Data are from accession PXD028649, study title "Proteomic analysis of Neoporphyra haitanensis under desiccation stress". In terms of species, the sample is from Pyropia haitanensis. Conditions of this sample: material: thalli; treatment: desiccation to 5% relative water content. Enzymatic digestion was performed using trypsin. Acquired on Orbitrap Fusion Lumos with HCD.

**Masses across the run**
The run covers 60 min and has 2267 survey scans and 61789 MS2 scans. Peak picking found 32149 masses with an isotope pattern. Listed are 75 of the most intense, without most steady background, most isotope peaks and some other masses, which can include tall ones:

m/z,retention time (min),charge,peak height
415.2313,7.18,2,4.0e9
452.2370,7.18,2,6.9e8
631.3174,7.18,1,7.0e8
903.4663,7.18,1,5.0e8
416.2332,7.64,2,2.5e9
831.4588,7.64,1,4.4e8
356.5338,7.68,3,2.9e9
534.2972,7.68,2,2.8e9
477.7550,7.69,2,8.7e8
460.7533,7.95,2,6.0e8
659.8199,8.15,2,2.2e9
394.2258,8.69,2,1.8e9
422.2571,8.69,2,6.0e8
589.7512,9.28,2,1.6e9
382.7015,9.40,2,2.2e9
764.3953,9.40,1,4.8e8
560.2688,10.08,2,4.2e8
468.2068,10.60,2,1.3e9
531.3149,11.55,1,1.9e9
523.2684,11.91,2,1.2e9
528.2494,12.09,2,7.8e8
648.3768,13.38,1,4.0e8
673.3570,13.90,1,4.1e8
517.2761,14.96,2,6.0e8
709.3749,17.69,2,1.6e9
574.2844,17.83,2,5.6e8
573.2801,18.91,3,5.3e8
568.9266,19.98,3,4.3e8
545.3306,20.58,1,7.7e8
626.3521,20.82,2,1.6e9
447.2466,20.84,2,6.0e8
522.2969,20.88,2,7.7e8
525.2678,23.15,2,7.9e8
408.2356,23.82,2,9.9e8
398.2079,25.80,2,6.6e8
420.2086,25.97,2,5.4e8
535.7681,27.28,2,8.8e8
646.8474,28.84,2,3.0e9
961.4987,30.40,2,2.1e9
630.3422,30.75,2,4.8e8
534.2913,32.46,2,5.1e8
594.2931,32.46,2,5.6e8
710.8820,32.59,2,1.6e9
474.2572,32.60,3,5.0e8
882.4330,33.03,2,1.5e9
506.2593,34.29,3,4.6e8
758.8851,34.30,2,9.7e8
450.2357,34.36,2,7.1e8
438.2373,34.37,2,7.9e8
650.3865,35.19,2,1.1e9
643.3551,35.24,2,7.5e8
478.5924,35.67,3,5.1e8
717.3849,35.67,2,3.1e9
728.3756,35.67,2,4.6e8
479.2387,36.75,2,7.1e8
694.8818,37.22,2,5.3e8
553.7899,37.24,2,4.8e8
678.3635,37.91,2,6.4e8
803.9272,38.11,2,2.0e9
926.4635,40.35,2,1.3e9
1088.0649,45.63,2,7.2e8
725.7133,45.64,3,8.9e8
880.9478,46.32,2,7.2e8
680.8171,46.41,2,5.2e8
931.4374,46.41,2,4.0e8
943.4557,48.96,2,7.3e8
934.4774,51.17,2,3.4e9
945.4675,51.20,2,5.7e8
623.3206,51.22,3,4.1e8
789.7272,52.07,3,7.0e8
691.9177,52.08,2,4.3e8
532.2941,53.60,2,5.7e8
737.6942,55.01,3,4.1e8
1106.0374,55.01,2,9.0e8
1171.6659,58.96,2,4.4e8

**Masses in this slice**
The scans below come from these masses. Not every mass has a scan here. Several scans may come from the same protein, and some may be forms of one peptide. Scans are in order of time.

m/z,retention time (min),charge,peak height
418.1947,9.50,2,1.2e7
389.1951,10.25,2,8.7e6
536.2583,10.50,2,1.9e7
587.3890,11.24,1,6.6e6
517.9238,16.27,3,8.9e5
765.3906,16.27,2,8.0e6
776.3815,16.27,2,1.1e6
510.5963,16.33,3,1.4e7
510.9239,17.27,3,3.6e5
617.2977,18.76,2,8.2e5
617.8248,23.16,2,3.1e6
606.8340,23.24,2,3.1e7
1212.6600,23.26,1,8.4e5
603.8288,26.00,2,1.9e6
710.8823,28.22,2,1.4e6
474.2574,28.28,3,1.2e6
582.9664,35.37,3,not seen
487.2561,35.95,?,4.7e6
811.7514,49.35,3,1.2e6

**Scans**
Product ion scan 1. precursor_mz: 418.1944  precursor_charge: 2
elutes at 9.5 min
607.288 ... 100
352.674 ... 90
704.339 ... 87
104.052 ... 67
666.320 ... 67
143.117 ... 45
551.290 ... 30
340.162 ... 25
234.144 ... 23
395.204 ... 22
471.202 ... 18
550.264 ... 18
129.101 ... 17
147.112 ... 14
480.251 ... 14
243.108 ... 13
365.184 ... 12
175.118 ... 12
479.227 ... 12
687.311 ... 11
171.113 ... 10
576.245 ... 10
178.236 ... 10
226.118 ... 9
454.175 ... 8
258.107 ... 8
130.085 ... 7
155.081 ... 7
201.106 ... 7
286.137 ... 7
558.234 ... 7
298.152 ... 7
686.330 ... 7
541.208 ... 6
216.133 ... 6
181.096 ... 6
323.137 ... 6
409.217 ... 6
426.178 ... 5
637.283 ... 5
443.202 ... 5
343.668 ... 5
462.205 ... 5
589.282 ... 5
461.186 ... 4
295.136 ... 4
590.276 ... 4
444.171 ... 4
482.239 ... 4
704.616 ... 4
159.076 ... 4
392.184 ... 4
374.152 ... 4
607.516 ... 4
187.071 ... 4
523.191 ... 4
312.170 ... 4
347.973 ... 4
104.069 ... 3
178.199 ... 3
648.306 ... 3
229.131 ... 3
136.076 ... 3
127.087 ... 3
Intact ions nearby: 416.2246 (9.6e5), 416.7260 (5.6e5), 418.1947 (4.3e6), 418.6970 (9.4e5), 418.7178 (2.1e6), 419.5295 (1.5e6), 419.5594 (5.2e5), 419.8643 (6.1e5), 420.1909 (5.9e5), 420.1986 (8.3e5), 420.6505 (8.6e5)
What it could be:
  MPGANMSK (99%)
Protein: Uncharacterized protein (I4F81_011650, A0ACC3CGW6, Pyropia yezoensis)
Peak labels: {"607.288": "y6", "352.674": "y7^2+", "704.339": "y7", "104.052": "imm. M", "340.162": "internal-PGAN", "234.144": "y2", "471.202": "b5", "550.264": "y5", "129.101": "y1-H2O", "147.112": "y1", "243.108": "internal-GAN", "365.184": "y3", "479.227": "y4", "687.311": "y7-NH3", "226.118": "internal-PGA", "454.175": "b5-NH3", "130.085": "y1-NH3", "155.081": "internal-PG", "201.106": "a2", "558.234": "internal-PGANMS", "686.330": "y7-H2O", "216.133": "y2-H2O", "343.668": "y7-H2O^2+", "462.205": "y4-NH3", "374.152": "internal-GANM", "127.087": "internal-PG-CO"}

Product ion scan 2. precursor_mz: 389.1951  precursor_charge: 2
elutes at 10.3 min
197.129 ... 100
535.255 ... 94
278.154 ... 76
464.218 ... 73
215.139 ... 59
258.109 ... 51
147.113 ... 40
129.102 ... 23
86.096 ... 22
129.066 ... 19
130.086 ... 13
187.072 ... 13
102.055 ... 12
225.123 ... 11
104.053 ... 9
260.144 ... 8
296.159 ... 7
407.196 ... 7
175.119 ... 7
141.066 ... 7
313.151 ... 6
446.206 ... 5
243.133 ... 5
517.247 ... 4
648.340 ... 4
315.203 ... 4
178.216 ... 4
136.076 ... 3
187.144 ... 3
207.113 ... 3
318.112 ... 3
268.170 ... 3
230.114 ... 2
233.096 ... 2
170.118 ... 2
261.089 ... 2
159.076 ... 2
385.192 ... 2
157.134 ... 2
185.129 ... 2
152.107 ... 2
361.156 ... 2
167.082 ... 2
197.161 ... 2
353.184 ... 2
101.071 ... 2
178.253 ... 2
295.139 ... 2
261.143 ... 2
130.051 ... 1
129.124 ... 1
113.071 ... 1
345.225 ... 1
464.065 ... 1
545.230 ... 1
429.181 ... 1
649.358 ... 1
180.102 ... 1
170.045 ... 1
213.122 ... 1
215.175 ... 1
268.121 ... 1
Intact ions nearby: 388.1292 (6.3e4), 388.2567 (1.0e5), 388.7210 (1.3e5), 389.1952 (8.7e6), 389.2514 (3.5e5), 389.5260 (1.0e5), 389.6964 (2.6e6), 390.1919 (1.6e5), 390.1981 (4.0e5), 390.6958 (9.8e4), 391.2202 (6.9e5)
What it could be:
  ELAGEMK (99%)
Protein: Uncharacterized protein (I4F81_011650, A0ACC3CGW6, Pyropia yezoensis)
Peak labels: {"535.255": "y5", "278.154": "y2", "464.218": "y4", "215.139": "a2", "258.109": "internal-AGE", "147.113": "y1", "129.102": "y1-H2O", "86.096": "imm. L/I", "129.066": "internal-AG", "130.086": "y1-NH3", "187.072": "internal-GE", "102.055": "a1", "225.123": "b2-H2O", "104.053": "imm. M", "260.144": "y2-H2O", "296.159": "b3-H2O", "407.196": "y3", "446.206": "y4-H2O", "243.133": "b2", "517.247": "y5-H2O", "648.340": "y6", "318.112": "internal-GEM", "233.096": "internal-EM-CO", "261.089": "internal-EM", "159.076": "internal-GE-CO", "157.134": "internal-LA-CO", "185.129": "internal-LA", "353.184": "b4-H2O", "101.071": "internal-AG-CO"}

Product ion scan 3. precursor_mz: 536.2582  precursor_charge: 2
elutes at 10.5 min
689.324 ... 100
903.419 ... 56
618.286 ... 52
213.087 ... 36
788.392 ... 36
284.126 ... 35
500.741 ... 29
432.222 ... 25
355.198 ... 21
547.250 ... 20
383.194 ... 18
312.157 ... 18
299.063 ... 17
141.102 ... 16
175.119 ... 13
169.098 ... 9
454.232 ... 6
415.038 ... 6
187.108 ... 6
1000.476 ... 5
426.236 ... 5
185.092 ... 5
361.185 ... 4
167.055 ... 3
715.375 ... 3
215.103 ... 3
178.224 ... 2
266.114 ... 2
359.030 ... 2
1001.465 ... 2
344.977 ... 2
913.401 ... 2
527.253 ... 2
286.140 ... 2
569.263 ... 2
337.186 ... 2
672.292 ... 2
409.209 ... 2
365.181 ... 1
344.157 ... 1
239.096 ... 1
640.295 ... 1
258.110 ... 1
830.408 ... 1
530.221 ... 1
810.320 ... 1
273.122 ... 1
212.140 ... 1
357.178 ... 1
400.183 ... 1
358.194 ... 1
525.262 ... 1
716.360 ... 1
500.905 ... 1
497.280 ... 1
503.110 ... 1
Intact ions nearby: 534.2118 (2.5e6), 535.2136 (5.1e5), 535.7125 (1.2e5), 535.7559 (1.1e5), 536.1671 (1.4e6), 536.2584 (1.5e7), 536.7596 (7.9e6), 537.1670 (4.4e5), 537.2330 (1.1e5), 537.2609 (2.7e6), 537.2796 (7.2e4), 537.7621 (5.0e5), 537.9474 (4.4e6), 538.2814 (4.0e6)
What it could be:
  APDVAADAAN[Deamidated]R (99%)
Protein: Uncharacterized protein (I4F81_009539, A0ACC3CA62, Pyropia yezoensis)
Peak labels: {"689.324": "y7", "903.419": "y9", "618.286": "y6", "213.087": "internal-PD", "788.392": "y8", "284.126": "b3", "500.741": "y10^2+", "432.222": "y4", "355.198": "a4", "547.250": "y5", "383.194": "b4", "312.157": "internal-PDV", "141.102": "a2", "175.119": "y1", "169.098": "b2", "454.232": "b5", "187.108": "internal-DV-CO", "1000.476": "y10", "426.236": "a5", "185.092": "internal-PD-CO", "361.185": "y3", "215.103": "internal-DV", "266.114": "b3-H2O", "527.253": "precursor-H2O^2+", "286.140": "internal-DVA", "569.263": "internal-PDVAAD", "672.292": "y7-NH3", "365.181": "b4-H2O", "344.157": "y3-NH3", "640.295": "b7", "258.110": "internal-AAD", "530.221": "y5-NH3", "273.122": "y2-NH3", "357.178": "internal-DVAA"}

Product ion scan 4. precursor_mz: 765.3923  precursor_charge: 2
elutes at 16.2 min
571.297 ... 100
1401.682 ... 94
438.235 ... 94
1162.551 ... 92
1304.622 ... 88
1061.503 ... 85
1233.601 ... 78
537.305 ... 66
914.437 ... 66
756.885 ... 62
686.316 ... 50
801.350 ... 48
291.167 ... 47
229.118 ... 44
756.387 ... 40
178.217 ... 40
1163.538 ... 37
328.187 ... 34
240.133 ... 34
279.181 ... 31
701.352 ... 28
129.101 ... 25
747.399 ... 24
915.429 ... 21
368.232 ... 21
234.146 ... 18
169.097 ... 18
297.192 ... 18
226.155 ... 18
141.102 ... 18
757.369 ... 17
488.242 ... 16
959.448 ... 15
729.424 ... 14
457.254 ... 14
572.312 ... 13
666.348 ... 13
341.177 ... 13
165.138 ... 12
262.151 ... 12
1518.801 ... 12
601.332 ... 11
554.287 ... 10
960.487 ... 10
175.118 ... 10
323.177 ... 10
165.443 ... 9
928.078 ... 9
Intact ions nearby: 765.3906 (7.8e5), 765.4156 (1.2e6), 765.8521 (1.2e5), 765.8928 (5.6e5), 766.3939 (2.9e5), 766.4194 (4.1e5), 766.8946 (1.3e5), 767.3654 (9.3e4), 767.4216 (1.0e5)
What it could be:
  KPAATFIDDNPNAR (99%)
Protein: Uncharacterized protein (I4F81_011650, A0ACC3CGW6, Pyropia yezoensis)
Peak labels: {"571.297": "y5", "1401.682": "y13", "1162.551": "y10", "1304.622": "y12", "1061.503": "y9", "1233.601": "y11", "914.437": "y8", "756.885": "precursor-NH3^2+", "686.316": "y6", "801.350": "y7", "229.118": "internal-ID", "756.387": "precursor-H2O^2+", "240.133": "internal-PAA", "279.181": "b3-H2O", "701.352": "y13^2+", "368.232": "b4", "169.097": "internal-PA", "297.192": "b3", "226.155": "b2", "141.102": "internal-PA-CO", "729.424": "b7", "457.254": "y4", "601.332": "internal-PAATFI", "175.118": "y1"}

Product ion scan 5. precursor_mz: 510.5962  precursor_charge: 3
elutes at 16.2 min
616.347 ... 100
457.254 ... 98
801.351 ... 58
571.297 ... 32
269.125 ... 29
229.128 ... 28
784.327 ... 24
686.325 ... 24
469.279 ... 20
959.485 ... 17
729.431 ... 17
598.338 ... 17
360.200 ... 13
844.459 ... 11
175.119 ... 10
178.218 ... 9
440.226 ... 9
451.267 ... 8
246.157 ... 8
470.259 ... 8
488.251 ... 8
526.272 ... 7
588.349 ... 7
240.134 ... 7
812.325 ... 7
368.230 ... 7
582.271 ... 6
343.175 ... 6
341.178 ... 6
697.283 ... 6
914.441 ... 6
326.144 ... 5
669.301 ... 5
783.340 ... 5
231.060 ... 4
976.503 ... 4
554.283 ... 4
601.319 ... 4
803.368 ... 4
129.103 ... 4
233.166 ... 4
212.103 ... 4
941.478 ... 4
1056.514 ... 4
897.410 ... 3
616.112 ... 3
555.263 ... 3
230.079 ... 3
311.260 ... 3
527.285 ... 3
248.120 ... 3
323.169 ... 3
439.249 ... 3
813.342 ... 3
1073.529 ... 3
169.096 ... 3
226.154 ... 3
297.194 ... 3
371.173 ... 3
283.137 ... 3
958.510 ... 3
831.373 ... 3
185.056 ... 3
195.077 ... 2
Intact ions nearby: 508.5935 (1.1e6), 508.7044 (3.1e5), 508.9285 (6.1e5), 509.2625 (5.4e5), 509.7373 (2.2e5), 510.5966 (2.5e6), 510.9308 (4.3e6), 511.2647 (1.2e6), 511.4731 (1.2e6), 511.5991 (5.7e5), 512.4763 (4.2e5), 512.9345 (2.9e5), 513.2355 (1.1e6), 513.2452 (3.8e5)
Same neutral mass as scan 4, in a different charge state and at about the same time. The peaks in common include scan 4's b4, b7, y1, y4, y5, y6, y7 and y8.
What it could be:
  KPAATFIDDNPNAR (99%)
Protein: Uncharacterized protein (I4F81_011650, A0ACC3CGW6, Pyropia yezoensis)
Peak labels: {"616.347": "b6", "457.254": "y4", "801.351": "y7", "571.297": "y5", "229.128": "y4^2+", "784.327": "y7-NH3", "686.325": "y6", "469.279": "b5", "959.485": "b9", "729.431": "b7", "598.338": "b6-H2O", "360.200": "y3", "844.459": "b8", "175.119": "y1", "440.226": "y4-NH3", "451.267": "b5-H2O", "246.157": "y2", "488.251": "internal-PAATF", "588.349": "a6", "240.134": "internal-PAA", "368.230": "b4", "343.175": "y3-NH3", "914.441": "y8", "669.301": "y6-NH3", "783.340": "y7-H2O", "231.060": "internal-DD", "212.103": "internal-NP", "941.478": "b9-H2O", "897.410": "y8-NH3", "230.079": "internal-DN", "1073.529": "b10", "169.096": "internal-PA", "226.154": "b2", "297.194": "b3"}

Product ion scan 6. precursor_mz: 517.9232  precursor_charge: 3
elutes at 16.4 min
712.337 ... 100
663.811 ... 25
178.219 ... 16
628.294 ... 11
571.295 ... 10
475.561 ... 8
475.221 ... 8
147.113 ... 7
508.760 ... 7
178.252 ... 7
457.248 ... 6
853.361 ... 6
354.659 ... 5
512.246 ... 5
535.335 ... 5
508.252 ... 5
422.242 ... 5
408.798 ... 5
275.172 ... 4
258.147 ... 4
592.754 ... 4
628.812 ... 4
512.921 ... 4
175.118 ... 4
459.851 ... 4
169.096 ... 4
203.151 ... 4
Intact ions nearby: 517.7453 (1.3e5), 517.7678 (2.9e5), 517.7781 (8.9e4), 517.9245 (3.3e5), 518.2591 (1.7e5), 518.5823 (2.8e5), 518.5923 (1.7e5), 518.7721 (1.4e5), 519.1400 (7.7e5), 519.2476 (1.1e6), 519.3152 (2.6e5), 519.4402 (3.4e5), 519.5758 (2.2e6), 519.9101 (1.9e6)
Against scan 4, this peptide measures about 21.98 Da heavier. Recurring here: scan 4's y1, y4 and y5. Shifted by that mass, divided by the ion's charge: that scan's y13^2+ to 712.337.
What it could be:
  KPAATFIDDNPNAR, carrying a sodium ion in place of a proton (+21.982 Da) at an undetermined site (90%)
Protein: Uncharacterized protein (I4F81_011650, A0ACC3CGW6, Pyropia yezoensis)
Peak labels: {"712.337": "y13^2+", "663.811": "y12^2+", "628.294": "y11^2+", "571.295": "y5", "457.248": "y4", "354.659": "y6^2+", "512.246": "precursor-NH3^3+", "175.118": "y1"}

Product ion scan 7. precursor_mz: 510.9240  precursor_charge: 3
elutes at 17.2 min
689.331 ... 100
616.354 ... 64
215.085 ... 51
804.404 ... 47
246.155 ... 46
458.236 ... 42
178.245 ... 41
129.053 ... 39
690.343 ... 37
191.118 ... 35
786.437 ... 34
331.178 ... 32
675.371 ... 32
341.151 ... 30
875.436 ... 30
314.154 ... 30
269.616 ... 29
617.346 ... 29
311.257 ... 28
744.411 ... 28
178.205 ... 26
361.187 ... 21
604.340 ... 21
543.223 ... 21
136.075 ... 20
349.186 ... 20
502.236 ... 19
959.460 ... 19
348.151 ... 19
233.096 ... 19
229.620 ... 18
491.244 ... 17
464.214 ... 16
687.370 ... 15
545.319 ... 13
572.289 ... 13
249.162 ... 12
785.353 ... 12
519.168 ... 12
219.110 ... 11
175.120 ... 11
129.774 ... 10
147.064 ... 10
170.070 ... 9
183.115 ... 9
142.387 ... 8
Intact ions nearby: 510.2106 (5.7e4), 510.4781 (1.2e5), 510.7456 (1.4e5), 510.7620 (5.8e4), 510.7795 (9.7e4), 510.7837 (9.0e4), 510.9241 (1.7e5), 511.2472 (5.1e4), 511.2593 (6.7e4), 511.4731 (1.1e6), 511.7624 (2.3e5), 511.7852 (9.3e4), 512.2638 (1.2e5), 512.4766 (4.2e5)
Against scan 4, the neutral mass is about 0.98 Da heavier. Recurring here: scan 4's y1. Moved by the same mass: scan 4's y4 to 458.236, y5 to 572.289.
What it could be:
  KPAATFIDDNPN[Deamidated]AR (75%)
Protein: Uncharacterized protein (I4F81_011650, A0ACC3CGW6, Pyropia yezoensis), if the peptide is right
Peak labels: {"616.354": "b6", "246.155": "y2", "458.236": "y4", "361.187": "y3", "229.620": "y4^2+", "572.289": "y5", "175.120": "y1"}

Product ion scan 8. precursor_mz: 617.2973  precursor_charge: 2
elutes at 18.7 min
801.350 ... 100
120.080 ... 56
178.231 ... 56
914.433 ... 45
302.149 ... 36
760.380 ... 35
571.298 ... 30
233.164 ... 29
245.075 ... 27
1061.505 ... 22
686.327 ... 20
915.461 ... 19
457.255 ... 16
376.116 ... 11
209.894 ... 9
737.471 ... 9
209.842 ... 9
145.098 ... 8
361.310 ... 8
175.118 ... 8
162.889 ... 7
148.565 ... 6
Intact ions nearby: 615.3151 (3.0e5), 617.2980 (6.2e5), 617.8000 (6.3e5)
Relative to scan 5, the neutral mass is about 296.19 Da lighter. Recurring here: scan 5's y1, y4, y5, y6, y7 and y8.
What it could be:
  ATFIDDNPNAR (99%)
Protein: Uncharacterized protein (I4F81_011650, A0ACC3CGW6, Pyropia yezoensis)
Peak labels: {"801.350": "y7", "120.080": "imm. F", "914.433": "y8", "302.149": "b3-H2O", "571.298": "y5", "1061.505": "y9", "686.327": "y6", "457.255": "y4", "145.098": "a2", "175.118": "y1"}

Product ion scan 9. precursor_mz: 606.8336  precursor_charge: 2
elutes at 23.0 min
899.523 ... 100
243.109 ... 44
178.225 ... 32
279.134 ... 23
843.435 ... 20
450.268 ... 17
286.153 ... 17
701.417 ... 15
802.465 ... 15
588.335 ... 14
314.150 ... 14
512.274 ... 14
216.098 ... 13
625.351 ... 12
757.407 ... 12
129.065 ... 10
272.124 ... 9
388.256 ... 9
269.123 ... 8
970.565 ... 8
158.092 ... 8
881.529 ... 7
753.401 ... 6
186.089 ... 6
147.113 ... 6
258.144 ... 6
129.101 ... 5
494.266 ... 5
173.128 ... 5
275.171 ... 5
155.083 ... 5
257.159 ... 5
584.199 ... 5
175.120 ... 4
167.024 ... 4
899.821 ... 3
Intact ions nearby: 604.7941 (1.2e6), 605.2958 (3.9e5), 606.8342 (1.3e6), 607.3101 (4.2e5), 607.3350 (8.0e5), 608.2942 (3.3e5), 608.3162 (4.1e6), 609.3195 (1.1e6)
What it could be:
  GANAPTLAEIQK (99%)
Protein: Uncharacterized protein (I4F81_011650, A0ACC3CGW6, Pyropia yezoensis)
Peak labels: {"899.523": "y8", "243.109": "b3", "450.268": "y8^2+", "286.153": "a4", "701.417": "y6", "802.465": "y7", "588.335": "y5", "314.150": "b4", "512.274": "internal-PTLAE", "129.065": "b2", "388.256": "y3", "970.565": "y9", "158.092": "internal-AN-CO", "186.089": "internal-AN", "147.113": "y1", "258.144": "y2-NH3", "129.101": "y1-H2O", "275.171": "y2", "257.159": "y2-H2O"}

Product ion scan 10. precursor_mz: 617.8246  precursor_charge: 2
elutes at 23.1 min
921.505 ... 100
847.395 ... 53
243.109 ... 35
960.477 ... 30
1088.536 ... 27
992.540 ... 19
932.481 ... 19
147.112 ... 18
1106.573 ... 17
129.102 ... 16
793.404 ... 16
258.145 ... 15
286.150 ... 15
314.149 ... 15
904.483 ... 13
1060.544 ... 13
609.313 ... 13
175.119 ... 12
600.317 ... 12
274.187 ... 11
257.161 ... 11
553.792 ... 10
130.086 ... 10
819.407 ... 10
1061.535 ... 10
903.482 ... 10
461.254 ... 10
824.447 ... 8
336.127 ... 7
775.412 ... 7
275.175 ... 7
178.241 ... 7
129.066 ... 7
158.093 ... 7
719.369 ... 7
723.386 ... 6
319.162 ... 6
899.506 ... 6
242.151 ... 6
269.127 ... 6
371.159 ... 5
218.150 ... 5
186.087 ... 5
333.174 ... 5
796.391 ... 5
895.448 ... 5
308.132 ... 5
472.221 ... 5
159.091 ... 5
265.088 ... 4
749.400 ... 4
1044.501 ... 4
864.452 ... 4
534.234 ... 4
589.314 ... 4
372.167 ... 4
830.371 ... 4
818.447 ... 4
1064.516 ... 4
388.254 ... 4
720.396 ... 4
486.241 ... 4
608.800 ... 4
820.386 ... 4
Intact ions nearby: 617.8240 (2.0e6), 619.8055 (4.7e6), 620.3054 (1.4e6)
Relative to scan 9, this peptide measures about 21.98 Da heavier. The peaks in common include that scan's b2, b3, b4, y1, y2 and y3. Moved by the same mass, divided by the ion's charge: scan 9's y7 to 824.447, y8 to 921.505, y8^2+ to 461.254, y9 to 992.540.
What it could be:
  GANAPTLAEIQK and a sodium ion in place of a proton (+21.982 Da), position not fixed by the fragments (90%)
Protein: Uncharacterized protein (I4F81_011650, A0ACC3CGW6, Pyropia yezoensis)
Peak labels: {"921.505": "y8", "847.395": "b9", "243.109": "b3", "960.477": "b10", "1088.536": "b11", "992.540": "y9", "932.481": "a10", "147.112": "y1", "1106.573": "y10", "129.102": "y1-H2O", "258.145": "y2-NH3", "286.150": "a4", "314.149": "b4", "904.483": "y8-NH3", "1060.544": "a11", "609.313": "precursor-NH3^2+", "257.161": "y2-H2O", "553.792": "y10^2+", "130.086": "y1-NH3", "903.482": "y8-H2O", "461.254": "y8^2+", "824.447": "y7", "275.175": "y2", "129.066": "b2", "158.093": "internal-AN-CO", "242.151": "internal-IQ", "186.087": "internal-AN", "589.314": "y11^2+", "830.371": "b9-NH3", "388.254": "y3"}

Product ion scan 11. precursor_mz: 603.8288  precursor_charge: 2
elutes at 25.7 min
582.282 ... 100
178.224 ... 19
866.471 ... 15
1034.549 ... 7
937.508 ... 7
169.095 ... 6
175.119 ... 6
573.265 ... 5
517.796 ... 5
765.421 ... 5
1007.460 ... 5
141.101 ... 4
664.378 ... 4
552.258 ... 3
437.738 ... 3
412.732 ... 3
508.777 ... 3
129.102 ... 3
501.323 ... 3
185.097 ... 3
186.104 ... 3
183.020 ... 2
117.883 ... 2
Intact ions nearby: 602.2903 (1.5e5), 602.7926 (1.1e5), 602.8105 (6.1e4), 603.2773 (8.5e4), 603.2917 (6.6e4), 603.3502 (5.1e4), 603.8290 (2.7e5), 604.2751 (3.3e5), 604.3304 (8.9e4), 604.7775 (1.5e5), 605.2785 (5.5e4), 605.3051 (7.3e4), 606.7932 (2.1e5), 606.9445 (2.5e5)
What it could be:
  ATPATTYLAAAR (99%)
Protein: Choline dehydrogenase (A0A515J4I8, Pyropia yezoensis)
Peak labels: {"866.471": "y8", "1034.549": "y10", "937.508": "y9", "175.119": "y1", "765.421": "y7", "664.378": "y6", "508.777": "y10-H2O^2+", "501.323": "y5"}

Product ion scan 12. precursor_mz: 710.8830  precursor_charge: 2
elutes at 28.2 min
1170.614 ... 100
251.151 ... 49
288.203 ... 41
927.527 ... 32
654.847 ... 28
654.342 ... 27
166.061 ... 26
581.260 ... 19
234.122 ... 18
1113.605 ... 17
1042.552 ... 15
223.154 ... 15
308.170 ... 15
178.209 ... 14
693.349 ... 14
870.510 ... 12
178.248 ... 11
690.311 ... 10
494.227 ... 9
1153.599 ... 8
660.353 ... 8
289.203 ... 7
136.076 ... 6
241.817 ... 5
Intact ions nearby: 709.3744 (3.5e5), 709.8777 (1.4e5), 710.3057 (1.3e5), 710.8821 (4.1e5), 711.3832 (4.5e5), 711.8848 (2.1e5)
What it could be:
  IHGADGPLAVSDLR (99%)
Protein: Choline dehydrogenase (A0A515J4I8, Pyropia yezoensis)
Peak labels: {"1170.614": "y12", "251.151": "b2", "288.203": "y2", "927.527": "y9", "654.847": "y13^2+ isotope", "654.342": "y13^2+", "1113.605": "y11", "1042.552": "y10", "223.154": "a2", "308.170": "b3", "870.510": "y8", "1153.599": "y12-NH3"}

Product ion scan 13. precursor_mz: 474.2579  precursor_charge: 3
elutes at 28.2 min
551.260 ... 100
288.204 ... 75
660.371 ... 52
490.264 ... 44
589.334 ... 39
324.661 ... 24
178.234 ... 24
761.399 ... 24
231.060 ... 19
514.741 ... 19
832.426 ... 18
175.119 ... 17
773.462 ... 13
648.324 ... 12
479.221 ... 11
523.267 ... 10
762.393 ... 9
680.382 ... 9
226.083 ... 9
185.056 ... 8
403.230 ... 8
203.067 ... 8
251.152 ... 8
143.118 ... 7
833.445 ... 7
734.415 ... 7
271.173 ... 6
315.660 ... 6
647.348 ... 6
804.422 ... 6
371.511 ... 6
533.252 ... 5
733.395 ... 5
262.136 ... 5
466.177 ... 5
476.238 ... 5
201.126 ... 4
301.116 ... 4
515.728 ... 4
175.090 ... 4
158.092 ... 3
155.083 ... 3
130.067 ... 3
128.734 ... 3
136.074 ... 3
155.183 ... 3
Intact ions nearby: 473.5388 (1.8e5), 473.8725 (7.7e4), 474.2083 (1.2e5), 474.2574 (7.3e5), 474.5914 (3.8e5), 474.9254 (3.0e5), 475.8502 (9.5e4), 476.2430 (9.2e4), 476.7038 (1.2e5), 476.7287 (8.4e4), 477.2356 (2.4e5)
What it could be:
  IHGADGPLAVSDLR (99%)
Protein: Choline dehydrogenase (A0A515J4I8, Pyropia yezoensis)
Peak labels: {"551.260": "b6", "288.204": "y2", "660.371": "y6", "490.264": "y4", "589.334": "y5", "324.661": "b7^2+", "761.399": "b8", "832.426": "b9", "175.119": "y1", "773.462": "y7", "523.267": "a6", "185.056": "internal-SD-H2O", "403.230": "y3", "203.067": "internal-SD", "251.152": "b2", "271.173": "y2-NH3", "315.660": "b7-H2O^2+", "533.252": "b6-H2O", "301.116": "internal-GADG", "158.092": "y1-NH3", "155.083": "internal-GP"}

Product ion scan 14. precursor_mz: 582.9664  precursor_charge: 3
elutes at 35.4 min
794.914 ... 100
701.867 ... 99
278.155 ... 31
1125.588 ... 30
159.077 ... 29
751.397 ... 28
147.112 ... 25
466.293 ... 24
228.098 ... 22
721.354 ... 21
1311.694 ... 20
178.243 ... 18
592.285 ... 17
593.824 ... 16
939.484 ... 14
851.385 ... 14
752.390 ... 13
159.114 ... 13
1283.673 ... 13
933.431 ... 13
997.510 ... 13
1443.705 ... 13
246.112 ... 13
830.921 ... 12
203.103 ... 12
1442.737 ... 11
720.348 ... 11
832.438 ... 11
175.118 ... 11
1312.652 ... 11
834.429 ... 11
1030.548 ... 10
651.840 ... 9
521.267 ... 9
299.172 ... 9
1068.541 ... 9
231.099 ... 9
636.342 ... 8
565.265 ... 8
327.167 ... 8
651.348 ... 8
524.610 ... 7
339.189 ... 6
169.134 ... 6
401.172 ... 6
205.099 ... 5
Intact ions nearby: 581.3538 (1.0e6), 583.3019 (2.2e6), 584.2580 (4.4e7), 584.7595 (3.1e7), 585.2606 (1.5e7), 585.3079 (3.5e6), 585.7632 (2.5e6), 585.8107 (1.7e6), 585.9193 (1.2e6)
What it could be:
  SASVTDRPVIEAGWMK (99%)
Protein: Choline dehydrogenase (A0A515J4I8, Pyropia yezoensis)
Peak labels: {"794.914": "y14^2+", "701.867": "y12^2+", "278.155": "y2", "159.077": "b2", "751.397": "y13^2+", "147.112": "y1", "228.098": "b3-H2O", "592.285": "y5", "593.824": "y10^2+", "1283.673": "b13", "246.112": "b3", "834.429": "y7", "1030.548": "y9", "327.167": "b4-H2O", "651.348": "y11^2+"}

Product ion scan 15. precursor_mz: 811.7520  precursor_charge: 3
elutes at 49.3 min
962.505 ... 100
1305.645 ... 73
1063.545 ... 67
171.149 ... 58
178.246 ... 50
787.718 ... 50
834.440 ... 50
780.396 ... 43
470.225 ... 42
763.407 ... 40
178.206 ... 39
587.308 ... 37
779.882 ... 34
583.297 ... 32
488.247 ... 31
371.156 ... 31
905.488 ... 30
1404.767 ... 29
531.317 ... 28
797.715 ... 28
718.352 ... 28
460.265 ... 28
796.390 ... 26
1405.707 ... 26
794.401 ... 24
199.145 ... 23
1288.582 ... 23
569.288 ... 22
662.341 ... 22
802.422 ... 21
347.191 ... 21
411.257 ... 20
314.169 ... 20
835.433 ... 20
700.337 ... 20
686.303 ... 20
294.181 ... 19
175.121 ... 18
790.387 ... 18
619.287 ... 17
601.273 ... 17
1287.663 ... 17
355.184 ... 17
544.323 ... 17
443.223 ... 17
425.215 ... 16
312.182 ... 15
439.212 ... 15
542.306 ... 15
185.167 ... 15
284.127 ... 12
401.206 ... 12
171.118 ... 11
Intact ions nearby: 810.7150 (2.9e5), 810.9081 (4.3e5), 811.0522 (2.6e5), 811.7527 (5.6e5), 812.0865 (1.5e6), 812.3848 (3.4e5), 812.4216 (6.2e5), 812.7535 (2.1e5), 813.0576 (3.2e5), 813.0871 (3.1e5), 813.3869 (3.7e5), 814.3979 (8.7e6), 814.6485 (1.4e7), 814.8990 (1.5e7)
What it could be:
  VVDSSVMPTIVGGQTGAATMALAEK (99%)
Protein: Choline dehydrogenase (A0A515J4I8, Pyropia yezoensis)
Peak labels: {"962.505": "y10", "1305.645": "y14", "1063.545": "y11", "171.149": "a2", "834.440": "y8", "470.225": "b5-H2O", "763.407": "y7", "587.308": "b6", "488.247": "b5", "905.488": "y9", "531.317": "y5", "718.352": "b7", "199.145": "b2", "569.288": "b6-H2O", "662.341": "y6", "347.191": "y3", "314.169": "b3", "700.337": "b7-H2O", "1287.663": "y14-H2O", "401.206": "b4"}

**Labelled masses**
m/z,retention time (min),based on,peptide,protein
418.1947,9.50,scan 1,MPGANMSK,Uncharacterized protein (A0ACC3CGW6)
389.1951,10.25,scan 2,ELAGEMK,Uncharacterized protein (A0ACC3CGW6)
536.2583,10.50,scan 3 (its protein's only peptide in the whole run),APDVAADAAN[Deamidated]R,Uncharacterized protein (A0ACC3CA62) (rests on one peptide)
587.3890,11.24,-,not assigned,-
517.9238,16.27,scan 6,KPAATFIDDNPNAR with a sodium ion in place of a proton (+21.982 Da) (unlocalised),Uncharacterized protein (A0ACC3CGW6)
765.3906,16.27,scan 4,KPAATFIDDNPNAR,Uncharacterized protein (A0ACC3CGW6)
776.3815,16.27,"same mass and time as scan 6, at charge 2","KPAATFIDDNPNAR plus a sodium ion in place of a proton (+21.982 Da), site not determined",Uncharacterized protein (A0ACC3CGW6)
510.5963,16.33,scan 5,KPAATFIDDNPNAR,Uncharacterized protein (A0ACC3CGW6)
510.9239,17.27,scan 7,KPAATFIDDNPN[Deamidated]AR (uncertain),"Uncharacterized protein (A0ACC3CGW6), if the peptide is right"
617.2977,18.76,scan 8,ATFIDDNPNAR,Uncharacterized protein (A0ACC3CGW6)
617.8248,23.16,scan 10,"GANAPTLAEIQK, carrying a sodium ion in place of a proton (+21.982 Da) at an undetermined site",Uncharacterized protein (A0ACC3CGW6)
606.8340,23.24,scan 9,GANAPTLAEIQK,Uncharacterized protein (A0ACC3CGW6)
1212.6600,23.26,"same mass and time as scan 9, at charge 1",GANAPTLAEIQK,Uncharacterized protein (A0ACC3CGW6)
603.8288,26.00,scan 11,ATPATTYLAAAR,Choline dehydrogenase (A0A515J4I8)
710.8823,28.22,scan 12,IHGADGPLAVSDLR,Choline dehydrogenase (A0A515J4I8)
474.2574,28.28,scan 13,IHGADGPLAVSDLR,Choline dehydrogenase (A0A515J4I8)
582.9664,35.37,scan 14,SASVTDRPVIEAGWMK,Choline dehydrogenase (A0A515J4I8)
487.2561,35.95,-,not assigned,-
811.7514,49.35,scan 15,VVDSSVMPTIVGGQTGAATMALAEK,Choline dehydrogenase (A0A515J4I8)

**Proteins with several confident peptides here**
- Scans 1, 2, 4, 5, 6, 8, 9 and 10: 5 peptides of Uncharacterized protein (I4F81_011650, A0ACC3CGW6, Pyropia yezoensis). These scans cover residues 72-85, 109-120, 146-153 and 156-162 of its 165 residues. Scan 7 may belong here too.
- Scans 11, 12, 13, 14 and 15: 4 peptides of Choline dehydrogenase (A0A515J4I8, Pyropia yezoensis). These scans cover residues 241-254, 301-312, 534-549 and 631-655 of its 679 residues.